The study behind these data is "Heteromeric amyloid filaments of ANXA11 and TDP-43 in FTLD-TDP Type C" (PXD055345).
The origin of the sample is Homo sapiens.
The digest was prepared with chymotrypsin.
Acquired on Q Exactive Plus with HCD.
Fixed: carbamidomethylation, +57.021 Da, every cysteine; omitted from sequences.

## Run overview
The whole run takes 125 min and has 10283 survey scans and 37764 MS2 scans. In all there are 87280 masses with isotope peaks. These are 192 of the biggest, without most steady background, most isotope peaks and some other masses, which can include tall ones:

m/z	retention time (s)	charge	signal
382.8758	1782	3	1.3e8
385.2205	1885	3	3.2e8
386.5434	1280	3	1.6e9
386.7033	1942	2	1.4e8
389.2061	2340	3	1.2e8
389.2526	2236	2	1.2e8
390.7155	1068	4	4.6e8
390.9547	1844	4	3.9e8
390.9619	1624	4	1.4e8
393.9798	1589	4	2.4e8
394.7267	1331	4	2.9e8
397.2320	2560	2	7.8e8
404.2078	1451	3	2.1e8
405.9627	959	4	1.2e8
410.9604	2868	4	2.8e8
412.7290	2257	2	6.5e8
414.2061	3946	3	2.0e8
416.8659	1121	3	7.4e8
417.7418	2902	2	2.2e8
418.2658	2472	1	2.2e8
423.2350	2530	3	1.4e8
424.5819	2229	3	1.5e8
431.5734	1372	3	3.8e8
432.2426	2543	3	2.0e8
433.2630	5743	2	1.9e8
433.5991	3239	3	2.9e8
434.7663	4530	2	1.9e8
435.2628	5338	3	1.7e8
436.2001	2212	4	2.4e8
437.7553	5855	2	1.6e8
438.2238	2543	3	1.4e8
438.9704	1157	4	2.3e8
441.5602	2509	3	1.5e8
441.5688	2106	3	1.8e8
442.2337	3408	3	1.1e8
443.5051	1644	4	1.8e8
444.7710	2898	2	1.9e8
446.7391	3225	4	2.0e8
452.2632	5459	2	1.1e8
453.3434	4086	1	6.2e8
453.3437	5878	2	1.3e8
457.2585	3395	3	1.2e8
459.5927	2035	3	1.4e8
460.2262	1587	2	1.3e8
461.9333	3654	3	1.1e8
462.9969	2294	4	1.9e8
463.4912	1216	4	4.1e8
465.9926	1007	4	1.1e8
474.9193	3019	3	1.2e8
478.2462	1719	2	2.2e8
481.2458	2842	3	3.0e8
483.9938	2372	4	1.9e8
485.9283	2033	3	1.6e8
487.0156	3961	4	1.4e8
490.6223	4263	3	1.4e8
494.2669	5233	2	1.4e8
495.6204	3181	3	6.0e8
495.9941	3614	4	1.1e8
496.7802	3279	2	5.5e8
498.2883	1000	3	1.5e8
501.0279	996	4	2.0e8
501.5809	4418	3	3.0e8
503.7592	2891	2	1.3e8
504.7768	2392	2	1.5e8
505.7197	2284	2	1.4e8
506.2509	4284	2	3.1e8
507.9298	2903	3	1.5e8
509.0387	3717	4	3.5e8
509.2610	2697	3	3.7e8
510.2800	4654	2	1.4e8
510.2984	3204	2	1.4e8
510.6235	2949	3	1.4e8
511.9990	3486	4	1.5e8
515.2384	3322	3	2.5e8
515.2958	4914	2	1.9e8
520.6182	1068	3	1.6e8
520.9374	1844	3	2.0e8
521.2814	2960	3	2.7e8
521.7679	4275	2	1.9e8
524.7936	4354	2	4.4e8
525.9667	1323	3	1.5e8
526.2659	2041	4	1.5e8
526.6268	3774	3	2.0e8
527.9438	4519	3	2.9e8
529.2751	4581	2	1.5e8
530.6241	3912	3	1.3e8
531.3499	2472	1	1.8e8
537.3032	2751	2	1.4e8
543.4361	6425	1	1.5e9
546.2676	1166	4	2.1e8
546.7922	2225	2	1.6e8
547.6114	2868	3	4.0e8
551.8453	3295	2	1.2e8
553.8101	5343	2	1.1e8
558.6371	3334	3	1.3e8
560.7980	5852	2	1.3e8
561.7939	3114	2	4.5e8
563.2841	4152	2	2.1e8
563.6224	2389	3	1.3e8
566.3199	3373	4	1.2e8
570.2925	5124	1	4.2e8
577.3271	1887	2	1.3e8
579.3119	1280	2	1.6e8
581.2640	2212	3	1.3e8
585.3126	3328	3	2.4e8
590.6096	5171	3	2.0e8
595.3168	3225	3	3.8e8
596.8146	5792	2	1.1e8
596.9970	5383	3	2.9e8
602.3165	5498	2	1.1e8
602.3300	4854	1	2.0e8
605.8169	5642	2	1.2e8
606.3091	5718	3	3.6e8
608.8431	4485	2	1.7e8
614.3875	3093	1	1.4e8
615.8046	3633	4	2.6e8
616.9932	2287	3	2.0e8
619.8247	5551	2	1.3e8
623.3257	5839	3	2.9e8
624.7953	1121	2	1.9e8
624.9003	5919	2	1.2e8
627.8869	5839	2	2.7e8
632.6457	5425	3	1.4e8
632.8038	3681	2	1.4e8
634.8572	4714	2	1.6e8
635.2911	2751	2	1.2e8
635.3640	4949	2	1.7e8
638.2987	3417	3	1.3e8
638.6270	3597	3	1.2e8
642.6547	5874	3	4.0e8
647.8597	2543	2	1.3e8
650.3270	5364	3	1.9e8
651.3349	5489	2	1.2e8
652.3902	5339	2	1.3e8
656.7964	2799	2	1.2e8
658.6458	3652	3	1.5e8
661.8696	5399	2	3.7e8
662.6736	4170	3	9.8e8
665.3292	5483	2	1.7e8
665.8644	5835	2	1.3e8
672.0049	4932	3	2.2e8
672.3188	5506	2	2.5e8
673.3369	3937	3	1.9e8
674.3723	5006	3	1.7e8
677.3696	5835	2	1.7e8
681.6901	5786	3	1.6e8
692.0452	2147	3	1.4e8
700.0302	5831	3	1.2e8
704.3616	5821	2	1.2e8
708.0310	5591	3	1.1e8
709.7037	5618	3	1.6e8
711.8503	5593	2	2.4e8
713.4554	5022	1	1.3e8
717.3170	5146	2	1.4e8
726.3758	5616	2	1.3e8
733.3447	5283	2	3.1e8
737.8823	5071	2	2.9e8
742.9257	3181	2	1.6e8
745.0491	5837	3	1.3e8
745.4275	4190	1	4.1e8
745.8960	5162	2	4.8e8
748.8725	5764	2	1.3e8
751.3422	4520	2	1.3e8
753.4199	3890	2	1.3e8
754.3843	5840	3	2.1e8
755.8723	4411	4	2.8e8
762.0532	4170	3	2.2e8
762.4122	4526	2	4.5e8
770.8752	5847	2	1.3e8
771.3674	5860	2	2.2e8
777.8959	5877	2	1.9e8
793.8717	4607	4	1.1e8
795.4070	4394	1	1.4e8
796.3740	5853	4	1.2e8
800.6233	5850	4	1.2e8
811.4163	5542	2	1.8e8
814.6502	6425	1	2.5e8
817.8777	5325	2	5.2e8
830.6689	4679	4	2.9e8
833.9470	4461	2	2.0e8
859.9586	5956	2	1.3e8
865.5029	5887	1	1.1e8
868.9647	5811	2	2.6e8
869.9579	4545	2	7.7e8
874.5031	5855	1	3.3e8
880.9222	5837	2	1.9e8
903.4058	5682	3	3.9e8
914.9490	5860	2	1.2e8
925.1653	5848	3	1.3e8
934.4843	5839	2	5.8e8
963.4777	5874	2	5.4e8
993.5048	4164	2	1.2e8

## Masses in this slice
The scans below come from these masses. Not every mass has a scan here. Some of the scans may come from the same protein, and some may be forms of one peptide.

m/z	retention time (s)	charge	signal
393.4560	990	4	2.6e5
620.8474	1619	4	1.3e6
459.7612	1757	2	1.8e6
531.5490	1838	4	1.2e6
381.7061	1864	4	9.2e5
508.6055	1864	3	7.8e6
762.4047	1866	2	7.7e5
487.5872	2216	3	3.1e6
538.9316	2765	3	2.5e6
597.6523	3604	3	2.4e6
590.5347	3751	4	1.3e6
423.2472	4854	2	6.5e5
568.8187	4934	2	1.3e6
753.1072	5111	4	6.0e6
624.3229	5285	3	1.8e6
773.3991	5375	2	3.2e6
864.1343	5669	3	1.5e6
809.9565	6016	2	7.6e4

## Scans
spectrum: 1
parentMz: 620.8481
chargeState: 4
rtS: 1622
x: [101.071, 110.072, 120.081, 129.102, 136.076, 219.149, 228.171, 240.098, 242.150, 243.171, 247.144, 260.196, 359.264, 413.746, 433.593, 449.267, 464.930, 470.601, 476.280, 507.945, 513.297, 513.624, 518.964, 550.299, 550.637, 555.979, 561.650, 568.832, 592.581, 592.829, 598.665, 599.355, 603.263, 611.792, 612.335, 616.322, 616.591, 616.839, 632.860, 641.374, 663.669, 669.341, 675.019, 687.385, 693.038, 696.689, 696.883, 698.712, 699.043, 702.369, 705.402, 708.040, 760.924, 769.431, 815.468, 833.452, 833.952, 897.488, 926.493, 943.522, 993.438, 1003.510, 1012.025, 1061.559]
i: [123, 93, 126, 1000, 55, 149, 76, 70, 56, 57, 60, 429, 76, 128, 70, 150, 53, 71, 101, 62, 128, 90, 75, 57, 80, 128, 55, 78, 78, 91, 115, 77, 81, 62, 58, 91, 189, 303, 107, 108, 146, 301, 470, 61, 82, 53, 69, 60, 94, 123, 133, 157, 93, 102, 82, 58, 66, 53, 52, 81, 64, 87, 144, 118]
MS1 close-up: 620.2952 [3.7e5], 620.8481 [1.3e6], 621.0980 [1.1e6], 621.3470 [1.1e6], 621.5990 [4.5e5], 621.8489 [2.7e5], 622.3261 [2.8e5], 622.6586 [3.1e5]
Assignments: Q immonium 101.071 | int VK 228.171 | y2-NH3 243.171 | y2 260.196 | y3 359.264 | b7++ 413.746 | b8++ 449.267 | b12+++ 470.601 | b13+++ 513.297 | b14+++ 555.979 | b10-NH3++ 568.832 | b15+++ 598.665 | b5 599.355 | parent-NH3++++ 616.591 | parent-NH3++++ isotope 616.839 | b11-NH3++ 632.860 | b11++ 641.374 | b17+++ 675.019 | b12-NH3++ 696.883 | b12++ 705.402 | b18+++ 708.040 | b13-NH3++ 760.924 | b13++ 769.431 | y7 815.468 | b14++ 833.452 | b14++ isotope 833.952 | b15++ 897.488 | y8-NH3 926.493 | y8 943.522 | b17-NH3++ 1003.510 | b17++ 1012.025 | b18++ 1061.559
Candidate: RAKKDNLAKQQQQQQNDVVKL (high)

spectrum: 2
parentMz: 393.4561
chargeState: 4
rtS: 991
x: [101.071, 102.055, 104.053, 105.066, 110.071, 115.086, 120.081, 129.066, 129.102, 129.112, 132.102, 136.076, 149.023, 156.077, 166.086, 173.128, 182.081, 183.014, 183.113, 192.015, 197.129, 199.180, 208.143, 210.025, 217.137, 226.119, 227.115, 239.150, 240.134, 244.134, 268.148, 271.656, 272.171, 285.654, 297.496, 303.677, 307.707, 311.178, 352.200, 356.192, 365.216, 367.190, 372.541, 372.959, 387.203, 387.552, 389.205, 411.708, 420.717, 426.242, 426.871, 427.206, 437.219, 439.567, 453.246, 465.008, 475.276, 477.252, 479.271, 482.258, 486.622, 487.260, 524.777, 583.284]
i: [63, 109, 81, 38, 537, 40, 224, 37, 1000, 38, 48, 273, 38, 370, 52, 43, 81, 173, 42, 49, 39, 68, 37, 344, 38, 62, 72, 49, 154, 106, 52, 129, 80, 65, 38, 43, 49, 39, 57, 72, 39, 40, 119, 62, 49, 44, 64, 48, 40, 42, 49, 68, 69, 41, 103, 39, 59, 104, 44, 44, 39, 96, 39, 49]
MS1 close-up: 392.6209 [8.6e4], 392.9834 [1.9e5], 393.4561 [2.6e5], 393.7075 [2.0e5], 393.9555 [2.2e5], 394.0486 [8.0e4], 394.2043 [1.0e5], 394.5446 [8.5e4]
Assignments: Q immonium 101.071 | E immonium 102.055 | M immonium 104.053 | H immonium 110.071 | a1 129.112 | y1 156.077 | y2 227.115 | b4++ 244.134 | y6++ 356.192 | parent-NH3++++ 389.205 | y7-H2O++ 411.708 | y7++ 420.717 | y4-NH3 437.219 | y8++ 477.252 | b4 487.260 | y5 583.284
Candidate: RKSDMLEKEQVAH (high)

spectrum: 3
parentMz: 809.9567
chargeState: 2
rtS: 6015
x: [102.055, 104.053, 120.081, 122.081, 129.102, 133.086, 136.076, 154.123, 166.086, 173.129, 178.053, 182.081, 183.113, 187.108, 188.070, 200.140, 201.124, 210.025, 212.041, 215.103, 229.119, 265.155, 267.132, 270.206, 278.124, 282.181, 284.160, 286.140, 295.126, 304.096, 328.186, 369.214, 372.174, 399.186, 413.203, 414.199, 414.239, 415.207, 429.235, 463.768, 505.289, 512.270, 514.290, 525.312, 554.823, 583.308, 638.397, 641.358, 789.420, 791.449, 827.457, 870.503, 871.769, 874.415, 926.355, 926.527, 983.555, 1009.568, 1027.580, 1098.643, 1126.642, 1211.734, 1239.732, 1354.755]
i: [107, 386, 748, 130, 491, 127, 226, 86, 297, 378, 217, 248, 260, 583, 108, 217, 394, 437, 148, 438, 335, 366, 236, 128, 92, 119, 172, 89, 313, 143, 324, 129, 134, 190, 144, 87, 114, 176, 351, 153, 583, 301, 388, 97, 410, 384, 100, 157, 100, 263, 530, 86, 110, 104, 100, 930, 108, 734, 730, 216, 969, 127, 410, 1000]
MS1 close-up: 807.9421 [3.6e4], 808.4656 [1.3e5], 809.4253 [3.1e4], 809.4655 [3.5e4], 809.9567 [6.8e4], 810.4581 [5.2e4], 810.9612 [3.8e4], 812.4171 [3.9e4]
Assignments: F immonium 120.081 | y1 166.086 | int VT-CO 173.129 | int VT-H2O 183.113 | int SV 187.108 | int VT 201.124 | int DV 215.103 | int DL 229.119 | y2 265.155 | int VID 328.186 | b3 372.174 | b7++ 414.239 | int TVID 429.235 | b8++ 463.768 | b9-H2O++ 505.289 | b9++ 514.290 | b10-H2O++ 554.823 | b5 641.358 | b7 827.457 | b8 926.527 | b9-H2O 1009.568 | b9 1027.580 | a10 1098.643 | b10 1126.642 | a11 1211.734 | b11 1239.732 | b12 1354.755
Candidate: (+42.01)-TDLLRSVVTVIDVF (high)

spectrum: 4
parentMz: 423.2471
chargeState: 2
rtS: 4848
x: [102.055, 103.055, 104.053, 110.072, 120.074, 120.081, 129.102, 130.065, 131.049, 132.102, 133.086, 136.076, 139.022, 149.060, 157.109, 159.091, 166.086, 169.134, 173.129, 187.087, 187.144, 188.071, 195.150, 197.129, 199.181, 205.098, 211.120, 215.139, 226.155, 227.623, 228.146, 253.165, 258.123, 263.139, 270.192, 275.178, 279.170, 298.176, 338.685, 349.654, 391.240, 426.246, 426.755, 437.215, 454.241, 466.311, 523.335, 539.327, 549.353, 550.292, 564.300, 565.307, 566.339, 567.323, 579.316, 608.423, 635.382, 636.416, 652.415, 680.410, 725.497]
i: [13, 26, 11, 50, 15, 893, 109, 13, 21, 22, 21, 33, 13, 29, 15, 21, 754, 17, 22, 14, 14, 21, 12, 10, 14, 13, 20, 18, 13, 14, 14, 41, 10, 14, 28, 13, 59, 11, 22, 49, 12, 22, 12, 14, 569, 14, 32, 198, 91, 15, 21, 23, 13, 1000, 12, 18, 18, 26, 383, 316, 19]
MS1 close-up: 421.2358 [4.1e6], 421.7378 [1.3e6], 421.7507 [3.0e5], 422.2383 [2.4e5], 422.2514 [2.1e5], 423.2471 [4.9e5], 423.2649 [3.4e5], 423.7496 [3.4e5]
Assignments: E immonium 102.055 | F immonium 120.081 | y1 166.086 | b2-NH3 211.120 | b4++ 227.623 | b2 228.146 | y2 279.170 | a4 426.246 | b4-NH3 437.215 | b4 454.241 | a5 539.327 | b5-NH3 550.292 | b5 567.323 | a6 652.415 | b6 680.410
Candidate: RAPELLF (low) / RAPELIF (low)

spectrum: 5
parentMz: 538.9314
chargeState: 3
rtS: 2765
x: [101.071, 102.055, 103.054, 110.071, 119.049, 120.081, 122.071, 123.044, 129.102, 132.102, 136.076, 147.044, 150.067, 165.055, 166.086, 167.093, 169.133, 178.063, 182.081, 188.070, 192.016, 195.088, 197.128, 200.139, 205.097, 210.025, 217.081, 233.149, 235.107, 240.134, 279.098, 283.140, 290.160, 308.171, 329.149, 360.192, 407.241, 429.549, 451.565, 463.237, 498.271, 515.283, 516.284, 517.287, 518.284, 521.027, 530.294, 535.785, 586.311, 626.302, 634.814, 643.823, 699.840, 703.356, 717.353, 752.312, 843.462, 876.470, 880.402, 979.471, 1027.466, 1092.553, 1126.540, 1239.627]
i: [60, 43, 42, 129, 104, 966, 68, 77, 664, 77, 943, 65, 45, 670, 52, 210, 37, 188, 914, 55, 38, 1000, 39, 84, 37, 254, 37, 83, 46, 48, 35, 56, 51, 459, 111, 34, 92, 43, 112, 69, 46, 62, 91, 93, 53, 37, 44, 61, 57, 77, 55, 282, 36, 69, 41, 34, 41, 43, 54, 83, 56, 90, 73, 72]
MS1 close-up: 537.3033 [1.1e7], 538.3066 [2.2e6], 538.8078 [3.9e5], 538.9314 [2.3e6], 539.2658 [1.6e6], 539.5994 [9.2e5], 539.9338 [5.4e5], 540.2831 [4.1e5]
Assignments: E immonium 102.055 | H immonium 110.071 | F immonium 120.081 | Y immonium 136.076 | a2 167.093 | y1 182.081 | b2 195.088 | int DT 217.081 | int YD 279.098 | b3-H2O 290.160 | b3 308.171 | y2 329.149 | b4 407.241 | b9++ 535.785 | b10++ 586.311 | b11-H2O++ 634.814 | b11++ 643.823 | b12++ 717.353
Candidate: GHLVKEKYDTDFY (high)

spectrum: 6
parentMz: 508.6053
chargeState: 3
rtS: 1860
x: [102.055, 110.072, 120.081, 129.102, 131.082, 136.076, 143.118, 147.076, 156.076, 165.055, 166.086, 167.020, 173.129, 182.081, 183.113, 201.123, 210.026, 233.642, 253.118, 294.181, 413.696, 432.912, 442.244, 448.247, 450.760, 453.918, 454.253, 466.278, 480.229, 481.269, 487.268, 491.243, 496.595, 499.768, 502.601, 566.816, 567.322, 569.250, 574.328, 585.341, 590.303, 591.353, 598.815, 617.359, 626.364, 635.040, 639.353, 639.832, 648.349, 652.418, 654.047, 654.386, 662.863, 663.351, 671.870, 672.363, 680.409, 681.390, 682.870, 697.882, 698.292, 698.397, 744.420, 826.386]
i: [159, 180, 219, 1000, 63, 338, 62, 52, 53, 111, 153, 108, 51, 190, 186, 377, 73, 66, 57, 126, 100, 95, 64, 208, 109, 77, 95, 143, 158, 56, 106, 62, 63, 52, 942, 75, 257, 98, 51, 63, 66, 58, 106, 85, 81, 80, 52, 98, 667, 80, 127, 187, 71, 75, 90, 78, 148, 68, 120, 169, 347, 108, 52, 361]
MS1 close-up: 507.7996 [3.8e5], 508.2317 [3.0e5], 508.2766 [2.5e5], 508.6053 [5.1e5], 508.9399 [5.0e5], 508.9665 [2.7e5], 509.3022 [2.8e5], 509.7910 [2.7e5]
Assignments: a1 102.055 | Y immonium 136.076 | y1 182.081 | a2 201.123 | b4-H2O++ 233.642 | y6++ 413.696 | b4-H2O 466.278 | parent-H2O+++ 502.601 | b5-H2O 567.322 | y4 569.250 | b5 585.341 | y9-NH3++ 590.303 | y9++ 598.815 | y10-NH3++ 639.832 | y10++ 648.349 | b11-H2O++ 662.863 | b11-NH3++ 663.351 | b11++ 671.870 | b6-H2O 680.409 | b6-NH3 681.390 | y11++ 697.882 | y5 698.292 | y6 826.386
Candidate: EVVRTIKERACY (high)

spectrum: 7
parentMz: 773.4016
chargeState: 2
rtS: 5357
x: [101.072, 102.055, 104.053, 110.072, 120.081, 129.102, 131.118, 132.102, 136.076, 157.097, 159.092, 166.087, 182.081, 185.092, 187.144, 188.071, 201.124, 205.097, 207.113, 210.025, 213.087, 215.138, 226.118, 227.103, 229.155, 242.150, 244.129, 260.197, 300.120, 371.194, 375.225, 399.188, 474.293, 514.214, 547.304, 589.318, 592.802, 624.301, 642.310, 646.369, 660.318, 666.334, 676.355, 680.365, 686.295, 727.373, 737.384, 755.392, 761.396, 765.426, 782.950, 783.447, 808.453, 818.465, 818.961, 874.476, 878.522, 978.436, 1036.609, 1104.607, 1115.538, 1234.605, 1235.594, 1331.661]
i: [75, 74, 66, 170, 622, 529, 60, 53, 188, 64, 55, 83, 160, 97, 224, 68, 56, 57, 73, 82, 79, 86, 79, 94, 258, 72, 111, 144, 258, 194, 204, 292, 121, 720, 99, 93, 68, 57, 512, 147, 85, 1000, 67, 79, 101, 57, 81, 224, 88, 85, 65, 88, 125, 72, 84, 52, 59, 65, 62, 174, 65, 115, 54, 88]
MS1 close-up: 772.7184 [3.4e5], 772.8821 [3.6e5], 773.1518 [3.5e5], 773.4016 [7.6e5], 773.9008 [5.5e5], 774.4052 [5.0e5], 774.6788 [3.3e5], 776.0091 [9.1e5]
Assignments: F immonium 120.081 | y1 166.087 | a2 187.144 | b2 215.138 | int GPA 226.118 | y5 547.304 | y6 646.369 | y13++ 666.334 | y7 761.396 | y8 874.476 | y12 1234.605 | y13 1331.661
Candidate: TLPDGSTLDVGPARF (high)

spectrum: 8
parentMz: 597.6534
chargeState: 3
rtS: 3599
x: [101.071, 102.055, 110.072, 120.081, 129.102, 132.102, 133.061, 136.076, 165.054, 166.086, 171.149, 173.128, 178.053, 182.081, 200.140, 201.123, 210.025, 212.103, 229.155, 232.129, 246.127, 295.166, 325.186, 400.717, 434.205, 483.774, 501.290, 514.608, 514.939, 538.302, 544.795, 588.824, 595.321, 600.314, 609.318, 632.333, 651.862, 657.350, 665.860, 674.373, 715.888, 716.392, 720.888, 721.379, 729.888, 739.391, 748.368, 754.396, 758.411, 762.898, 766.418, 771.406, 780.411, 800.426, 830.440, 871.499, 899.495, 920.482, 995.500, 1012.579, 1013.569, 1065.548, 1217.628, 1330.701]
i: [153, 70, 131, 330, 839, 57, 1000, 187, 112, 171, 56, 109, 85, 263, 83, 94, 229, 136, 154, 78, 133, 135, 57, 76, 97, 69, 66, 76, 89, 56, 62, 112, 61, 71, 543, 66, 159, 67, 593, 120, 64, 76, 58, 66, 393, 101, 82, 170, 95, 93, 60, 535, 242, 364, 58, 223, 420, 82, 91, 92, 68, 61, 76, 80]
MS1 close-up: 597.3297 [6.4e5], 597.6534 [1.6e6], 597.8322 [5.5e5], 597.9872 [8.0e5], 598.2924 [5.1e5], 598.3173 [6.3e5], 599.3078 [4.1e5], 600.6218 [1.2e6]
Assignments: Q immonium 101.071 | E immonium 102.055 | F immonium 120.081 | y1 133.061 | y2 232.129 | b5-H2O 538.302 | b9++ 544.795 | b10-H2O++ 600.314 | b10++ 609.318 | b11-NH3++ 657.350 | b11++ 665.860 | b12-H2O++ 720.888 | b12-NH3++ 721.379 | b12++ 729.888 | b13-H2O++ 771.406 | b13++ 780.411 | b10 1217.628 | b11 1330.701
Candidate: KGLQERFQTEIQTVN (fairly high)

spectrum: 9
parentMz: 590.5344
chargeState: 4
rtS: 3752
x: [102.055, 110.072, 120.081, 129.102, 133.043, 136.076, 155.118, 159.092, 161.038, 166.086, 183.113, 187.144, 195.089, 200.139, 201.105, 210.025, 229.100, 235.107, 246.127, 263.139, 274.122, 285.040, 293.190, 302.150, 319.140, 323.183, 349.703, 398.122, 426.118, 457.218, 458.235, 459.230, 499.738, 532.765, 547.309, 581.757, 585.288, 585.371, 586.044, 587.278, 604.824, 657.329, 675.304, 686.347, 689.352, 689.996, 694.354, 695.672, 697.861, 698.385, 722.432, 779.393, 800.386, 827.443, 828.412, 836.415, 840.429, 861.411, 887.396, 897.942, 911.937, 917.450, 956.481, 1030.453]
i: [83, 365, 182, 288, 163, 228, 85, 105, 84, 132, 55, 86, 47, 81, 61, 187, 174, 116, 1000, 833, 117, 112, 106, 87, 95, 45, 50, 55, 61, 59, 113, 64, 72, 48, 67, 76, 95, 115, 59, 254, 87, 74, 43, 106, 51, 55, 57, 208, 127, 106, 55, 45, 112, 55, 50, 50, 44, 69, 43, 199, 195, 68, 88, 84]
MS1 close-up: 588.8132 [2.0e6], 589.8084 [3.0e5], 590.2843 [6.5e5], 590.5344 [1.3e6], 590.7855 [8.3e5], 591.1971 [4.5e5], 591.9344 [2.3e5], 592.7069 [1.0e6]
Assignments: E immonium 102.055 | H immonium 110.072 | F immonium 120.081 | a1 133.043 | y1 166.086 | int GH 195.089 | a2 246.127 | y2 263.139 | b2 274.122 | int KGH 323.183 | y6++ 349.703 | y4 457.218 | y12++ 657.329 | y19+++ 695.672 | y7 827.443 | b16++ 887.396 | y8 956.481
Candidate: CIDSENRIGNSGVEEIKGHPF as its M+1 isotope (fairly high)

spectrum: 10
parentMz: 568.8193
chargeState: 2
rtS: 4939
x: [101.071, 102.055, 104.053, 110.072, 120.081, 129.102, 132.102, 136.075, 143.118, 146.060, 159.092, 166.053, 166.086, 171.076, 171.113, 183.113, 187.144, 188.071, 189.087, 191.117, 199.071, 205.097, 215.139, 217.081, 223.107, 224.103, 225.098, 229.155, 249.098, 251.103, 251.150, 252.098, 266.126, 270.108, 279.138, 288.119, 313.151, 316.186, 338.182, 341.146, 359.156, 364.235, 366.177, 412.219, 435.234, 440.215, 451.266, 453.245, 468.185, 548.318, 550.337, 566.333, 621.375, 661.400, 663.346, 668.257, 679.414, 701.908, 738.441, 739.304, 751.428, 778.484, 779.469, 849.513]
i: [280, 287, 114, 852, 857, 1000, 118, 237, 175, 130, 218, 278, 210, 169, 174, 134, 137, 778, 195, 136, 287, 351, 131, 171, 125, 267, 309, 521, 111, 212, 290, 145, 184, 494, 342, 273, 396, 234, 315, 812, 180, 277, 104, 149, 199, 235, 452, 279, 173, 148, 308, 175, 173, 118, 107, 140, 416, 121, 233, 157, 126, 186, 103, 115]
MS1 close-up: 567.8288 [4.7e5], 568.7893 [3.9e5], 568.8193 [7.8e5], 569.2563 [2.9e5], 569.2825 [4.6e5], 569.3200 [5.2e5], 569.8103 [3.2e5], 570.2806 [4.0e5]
Assignments: a1 102.055 | H immonium 110.072 | y1 132.102 | a2 189.087 | b2-H2O 199.071 | b2 217.081 | y2 229.155 | b3-H2O 270.108 | b3 288.119 | y3 316.186 | int LHS 338.182 | b4-H2O 341.146 | b4 359.156 | int ILH 364.235 | y4-H2O 435.234 | b5-H2O 440.215 | int ILHS 451.266 | y4 453.245 | y5-H2O 548.318 | y5 566.333 | y6-H2O 661.400 | y6 679.414 | y7 778.484 | y8 849.513
Candidate: ESAAVILHSPL (high)

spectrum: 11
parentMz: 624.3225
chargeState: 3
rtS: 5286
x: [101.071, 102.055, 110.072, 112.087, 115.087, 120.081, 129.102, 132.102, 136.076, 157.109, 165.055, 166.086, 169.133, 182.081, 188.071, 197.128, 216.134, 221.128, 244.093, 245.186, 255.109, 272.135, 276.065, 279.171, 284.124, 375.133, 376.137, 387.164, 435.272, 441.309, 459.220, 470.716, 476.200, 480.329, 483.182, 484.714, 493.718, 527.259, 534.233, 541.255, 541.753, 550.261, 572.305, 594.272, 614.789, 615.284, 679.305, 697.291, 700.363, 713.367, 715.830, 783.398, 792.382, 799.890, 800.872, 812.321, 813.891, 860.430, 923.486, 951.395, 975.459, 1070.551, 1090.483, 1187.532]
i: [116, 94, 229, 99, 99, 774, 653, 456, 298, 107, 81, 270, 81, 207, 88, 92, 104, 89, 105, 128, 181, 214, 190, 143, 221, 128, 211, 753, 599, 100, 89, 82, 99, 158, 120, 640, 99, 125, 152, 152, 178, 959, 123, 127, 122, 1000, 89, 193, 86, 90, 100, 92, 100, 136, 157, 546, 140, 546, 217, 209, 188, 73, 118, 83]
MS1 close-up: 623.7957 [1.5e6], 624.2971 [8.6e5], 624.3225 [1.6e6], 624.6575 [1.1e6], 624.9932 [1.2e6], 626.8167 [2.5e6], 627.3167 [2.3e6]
Assignments: Q immonium 101.071 | E immonium 102.055 | H immonium 110.072 | F immonium 120.081 | y1 132.102 | b3++ 166.086 | b2 216.134 | y2 245.186 | y4 441.309 | b4 459.220 | int SEEH 483.182 | b5 572.305 | b6 700.363 | b12++ 715.830 | b7-H2O 783.398 | b14++ 813.891 | y8 923.486 | y9 1070.551
Candidate: SKDQLQTFSEEHPVLL (high)
Probably mixed in: RDDFYDRLF [z=2] - b2 272.135 | y2 279.171 | b3 387.164 | y3 435.272 | b4 534.233 | b5 697.291 | y5 713.367 | b6 812.321 | y6 860.430 | y7 975.459 | y8 1090.483

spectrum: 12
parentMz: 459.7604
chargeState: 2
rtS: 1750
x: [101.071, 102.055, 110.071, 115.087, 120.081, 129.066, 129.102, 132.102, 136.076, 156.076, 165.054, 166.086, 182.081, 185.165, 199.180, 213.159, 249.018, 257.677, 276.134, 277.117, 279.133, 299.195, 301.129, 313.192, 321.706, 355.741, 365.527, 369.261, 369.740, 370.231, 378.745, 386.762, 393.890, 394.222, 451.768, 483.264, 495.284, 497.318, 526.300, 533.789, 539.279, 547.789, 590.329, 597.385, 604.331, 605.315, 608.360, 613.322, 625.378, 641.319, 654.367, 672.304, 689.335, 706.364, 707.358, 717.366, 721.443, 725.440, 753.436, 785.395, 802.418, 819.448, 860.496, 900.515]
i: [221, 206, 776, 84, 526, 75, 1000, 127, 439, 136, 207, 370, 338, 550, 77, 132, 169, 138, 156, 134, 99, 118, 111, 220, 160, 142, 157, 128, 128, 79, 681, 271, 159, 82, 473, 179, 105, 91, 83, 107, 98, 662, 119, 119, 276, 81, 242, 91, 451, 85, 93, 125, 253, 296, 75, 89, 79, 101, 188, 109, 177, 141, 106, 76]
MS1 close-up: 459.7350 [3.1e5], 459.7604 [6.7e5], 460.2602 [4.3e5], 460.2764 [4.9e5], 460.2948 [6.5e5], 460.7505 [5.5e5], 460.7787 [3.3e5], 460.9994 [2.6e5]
Assignments: Q immonium 101.071 | F immonium 120.081 | y1 166.086 | a2 185.165 | b2 213.159 | y2-H2O 276.134 | y2-NH3 277.117 | b5++ 313.192 | b3 369.261 | b4 497.318 | a5 597.385 | b5 625.378 | y5-NH3 689.335 | y5 706.364 | a6 725.440 | b6 753.436 | y6-NH3 802.418 | y6 819.448
Candidate: VLRQQQF (high)

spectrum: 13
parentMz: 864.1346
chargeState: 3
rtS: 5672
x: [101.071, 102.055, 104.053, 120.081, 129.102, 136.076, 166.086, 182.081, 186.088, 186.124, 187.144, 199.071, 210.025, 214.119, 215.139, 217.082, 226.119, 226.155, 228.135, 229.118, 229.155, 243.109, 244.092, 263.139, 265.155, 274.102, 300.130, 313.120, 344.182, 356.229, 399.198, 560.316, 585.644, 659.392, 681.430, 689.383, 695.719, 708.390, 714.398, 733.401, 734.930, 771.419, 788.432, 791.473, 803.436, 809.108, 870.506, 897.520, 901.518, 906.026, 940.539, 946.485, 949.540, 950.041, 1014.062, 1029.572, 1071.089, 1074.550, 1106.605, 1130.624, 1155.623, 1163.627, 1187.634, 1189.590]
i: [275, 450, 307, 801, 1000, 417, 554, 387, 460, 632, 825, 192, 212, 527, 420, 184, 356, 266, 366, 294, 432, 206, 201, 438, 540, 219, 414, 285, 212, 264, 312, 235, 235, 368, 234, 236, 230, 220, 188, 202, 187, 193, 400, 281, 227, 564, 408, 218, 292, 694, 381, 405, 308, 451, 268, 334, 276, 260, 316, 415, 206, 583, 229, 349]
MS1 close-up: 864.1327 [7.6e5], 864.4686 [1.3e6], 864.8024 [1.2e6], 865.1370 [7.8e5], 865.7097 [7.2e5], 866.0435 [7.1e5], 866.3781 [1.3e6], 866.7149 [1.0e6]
Assignments: Q immonium 101.071 | E immonium 102.055 | F immonium 120.081 | y1 166.086 | int GGA 186.088 | b2 228.135 | int GAN 243.109 | int EGG 244.092 | y2 265.155 | int SEG 274.102 | int GGAN 300.130 | b3 356.229 | b5 560.316 | b6 659.392 | b13++ 734.930 | b7 788.432 | b14++ 791.473 | b16++ 870.506 | b17-NH3++ 897.520 | b8 901.518 | b17++ 906.026 | b18-H2O++ 940.539 | b18++ 949.540 | b18++ isotope 950.041 | b19++ 1014.062 | b9 1029.572 | b21++ 1071.089 | b22++ 1106.605 | b10 1130.624 | b23++ 1163.627
Candidate: INKGFVEIQTPKIISAASEGGANVF (high)

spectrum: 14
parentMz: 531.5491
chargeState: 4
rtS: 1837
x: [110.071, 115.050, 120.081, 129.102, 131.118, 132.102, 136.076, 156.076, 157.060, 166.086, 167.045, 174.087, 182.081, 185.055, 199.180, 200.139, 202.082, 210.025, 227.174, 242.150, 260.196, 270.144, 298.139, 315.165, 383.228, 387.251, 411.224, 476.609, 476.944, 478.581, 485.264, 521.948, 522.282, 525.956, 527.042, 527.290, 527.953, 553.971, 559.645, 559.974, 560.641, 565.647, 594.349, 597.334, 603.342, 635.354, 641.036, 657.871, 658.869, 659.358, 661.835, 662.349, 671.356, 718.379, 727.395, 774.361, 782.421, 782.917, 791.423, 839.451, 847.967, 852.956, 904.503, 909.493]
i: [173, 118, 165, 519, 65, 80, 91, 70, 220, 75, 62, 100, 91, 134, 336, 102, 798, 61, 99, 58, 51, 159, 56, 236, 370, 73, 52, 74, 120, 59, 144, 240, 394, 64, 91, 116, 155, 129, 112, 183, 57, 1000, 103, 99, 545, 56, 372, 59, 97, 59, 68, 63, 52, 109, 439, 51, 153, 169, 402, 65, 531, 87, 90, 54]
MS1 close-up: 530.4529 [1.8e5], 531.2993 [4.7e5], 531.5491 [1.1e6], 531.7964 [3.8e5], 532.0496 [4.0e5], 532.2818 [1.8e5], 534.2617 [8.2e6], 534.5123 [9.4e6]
Assignments: H immonium 110.071 | y1 132.102 | a2 174.087 | b2-NH3 185.055 | int LI-CO 199.180 | b2 202.082 | int LI 227.174 | int LQ 242.150 | y2 260.196 | b3-NH3 298.139 | b3 315.165 | y6++ 387.251 | b4-NH3 411.224 | y11+++ 485.264 | parent-NH3++++ 527.042 | parent-NH3++++ isotope 527.290 | y12+++ 527.953 | y13+++ 565.647 | y9++ 594.349 | y14+++ 603.342 | y15+++ 641.036 | y10++ 658.869 | y11++ 727.395 | y12-H2O++ 782.421 | y12-NH3++ 782.917 | y12++ 791.423 | y13-NH3++ 839.451 | y13++ 847.967 | y14++ 904.503
Candidate: SNLILQHEERETRQKKL as its M+1 isotope (high)

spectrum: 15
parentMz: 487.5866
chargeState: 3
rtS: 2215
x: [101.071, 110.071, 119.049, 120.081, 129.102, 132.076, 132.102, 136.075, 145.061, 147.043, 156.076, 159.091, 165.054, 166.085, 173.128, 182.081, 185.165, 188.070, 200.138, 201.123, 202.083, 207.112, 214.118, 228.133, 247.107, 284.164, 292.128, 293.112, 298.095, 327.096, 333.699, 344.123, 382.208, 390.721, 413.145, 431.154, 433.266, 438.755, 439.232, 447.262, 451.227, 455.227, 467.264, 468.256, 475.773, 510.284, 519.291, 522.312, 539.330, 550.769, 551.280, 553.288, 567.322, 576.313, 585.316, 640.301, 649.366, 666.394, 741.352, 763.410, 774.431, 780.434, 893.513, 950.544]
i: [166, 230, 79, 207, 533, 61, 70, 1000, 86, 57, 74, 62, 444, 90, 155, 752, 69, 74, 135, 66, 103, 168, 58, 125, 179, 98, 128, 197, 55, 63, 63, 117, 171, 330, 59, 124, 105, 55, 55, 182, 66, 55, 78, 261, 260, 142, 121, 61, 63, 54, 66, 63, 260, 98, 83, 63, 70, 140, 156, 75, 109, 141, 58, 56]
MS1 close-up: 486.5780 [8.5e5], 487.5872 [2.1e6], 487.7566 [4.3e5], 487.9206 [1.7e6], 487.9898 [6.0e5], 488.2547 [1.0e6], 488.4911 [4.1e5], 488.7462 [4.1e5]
Assignments: Q immonium 101.071 | H immonium 110.071 | Y immonium 136.075 | int GS 145.061 | y1 182.081 | int NL-CO 200.138 | int SN 202.083 | int VN 214.118 | int NL 228.133 | b5++ 284.164 | y2-H2O 292.128 | y2-NH3 293.112 | b6++ 333.699 | b7-NH3++ 382.208 | b7++ 390.721 | b8-NH3++ 438.755 | int TTHV 439.232 | b8++ 447.262 | b4-NH3 451.227 | b9-NH3++ 467.264 | b4 468.256 | b9++ 475.773 | b10-H2O++ 510.284 | b10++ 519.291 | a5 539.330 | b5 567.322 | b11++ 576.313 | b6-NH3 649.366 | b6 666.394 | b7-NH3 763.410 | b7 780.434 | b8 893.513 | b9 950.544
Candidate: KTTHVVNLGSNQY (high)

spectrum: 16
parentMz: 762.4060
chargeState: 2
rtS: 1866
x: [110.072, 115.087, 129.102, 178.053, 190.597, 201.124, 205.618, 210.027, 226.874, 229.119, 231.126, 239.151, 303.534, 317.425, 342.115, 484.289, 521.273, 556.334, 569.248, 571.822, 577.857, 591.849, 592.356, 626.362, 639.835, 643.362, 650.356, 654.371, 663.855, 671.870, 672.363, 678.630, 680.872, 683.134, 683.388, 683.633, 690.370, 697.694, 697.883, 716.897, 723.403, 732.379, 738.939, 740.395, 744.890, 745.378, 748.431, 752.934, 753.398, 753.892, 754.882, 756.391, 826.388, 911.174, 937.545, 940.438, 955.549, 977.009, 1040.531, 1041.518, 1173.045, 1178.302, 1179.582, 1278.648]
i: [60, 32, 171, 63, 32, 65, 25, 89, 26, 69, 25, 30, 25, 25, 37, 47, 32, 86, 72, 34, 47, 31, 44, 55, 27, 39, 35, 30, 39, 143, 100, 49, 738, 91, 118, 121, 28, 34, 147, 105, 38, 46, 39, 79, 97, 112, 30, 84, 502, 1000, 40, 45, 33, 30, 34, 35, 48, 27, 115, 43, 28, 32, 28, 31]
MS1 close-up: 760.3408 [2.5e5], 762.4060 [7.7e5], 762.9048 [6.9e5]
The same neutral mass as scan 6, at another charge and at about the same time. Shared peaks include that scan's b11++, y4, y6 and y11++.
Assignments: a2 201.124 | b2 229.119 | y2 342.115 | b4 484.289 | b9++ 556.334 | y4 569.248 | b10++ 591.849 | b10++ isotope 592.356 | y10-NH3++ 639.835 | b11++ 671.870 | y11++ 697.883 | parent-H2O++ 753.398 | parent-NH3++ 753.892 | y6 826.388 | b8-H2O 937.545 | b8 955.549 | y8 1040.531 | y9-NH3 1179.582 | y10-NH3 1278.648
Candidate: EVVRTIKERACY (high)

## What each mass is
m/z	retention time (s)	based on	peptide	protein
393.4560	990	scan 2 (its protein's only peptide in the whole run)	RKSDMLEKEQVAH	STK38L (rests on one peptide)
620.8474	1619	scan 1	RAKKDNLAKQQQQQQNDVVKL	RAB35
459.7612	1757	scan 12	VLRQQQF	DARS1
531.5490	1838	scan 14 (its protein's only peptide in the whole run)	SNLILQHEERETRQKKL as its M+1 isotope	STK38L (rests on one peptide)
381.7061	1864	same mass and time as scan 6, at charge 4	EVVRTIKERACY	ACTR1B
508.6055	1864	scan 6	EVVRTIKERACY	ACTR1B
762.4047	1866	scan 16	EVVRTIKERACY	ACTR1B
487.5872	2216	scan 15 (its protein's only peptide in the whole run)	KTTHVVNLGSNQY	NUDCD1 (rests on one peptide)
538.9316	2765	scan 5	GHLVKEKYDTDFY	DARS1
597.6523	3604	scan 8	KGLQERFQTEIQTVN	DARS1
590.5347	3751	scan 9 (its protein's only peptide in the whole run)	CIDSENRIGNSGVEEIKGHPF as its M+1 isotope	STK38L (rests on one peptide)
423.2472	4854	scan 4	RAPELLF (only a guess)	ACTR1B (or a close relative), if the peptide is right
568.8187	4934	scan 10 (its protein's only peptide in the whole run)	ESAAVILHSPL	ABHD17B (rests on one peptide)
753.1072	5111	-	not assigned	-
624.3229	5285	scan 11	SKDQLQTFSEEHPVLL	ACTR1B (or a close relative)
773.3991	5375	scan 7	TLPDGSTLDVGPARF	ACTR1B
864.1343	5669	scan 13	INKGFVEIQTPKIISAASEGGANVF	DARS1
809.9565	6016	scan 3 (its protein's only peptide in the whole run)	(+42.01)-TDLLRSVVTVIDVF	FLG2, a contaminant (rests on one peptide)

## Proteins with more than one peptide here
- Scans 2, 9 and 14: 3 peptides of Serine/threonine-protein kinase 38-like (STK38L, Q9Y2H1). These scans cover residues 33-49, 122-134 and 362-382 of its 464 residues.
- Scans 5, 8, 12 and 13: 4 peptides of Aspartate--tRNA ligase, cytoplasmic (DARS1, P14868). These scans cover residues 79-85, 211-235, 315-329 and 377-389 of its 501 residues.
- Scans 6, 7, 11 and 16: 3 peptides of Beta-centractin (ACTR1B, P42025). These scans cover residues 95-110, 212-223 and 242-256 of its 376 residues. 1 of the peptides could also come from a close relative. Scan 4 may belong here too.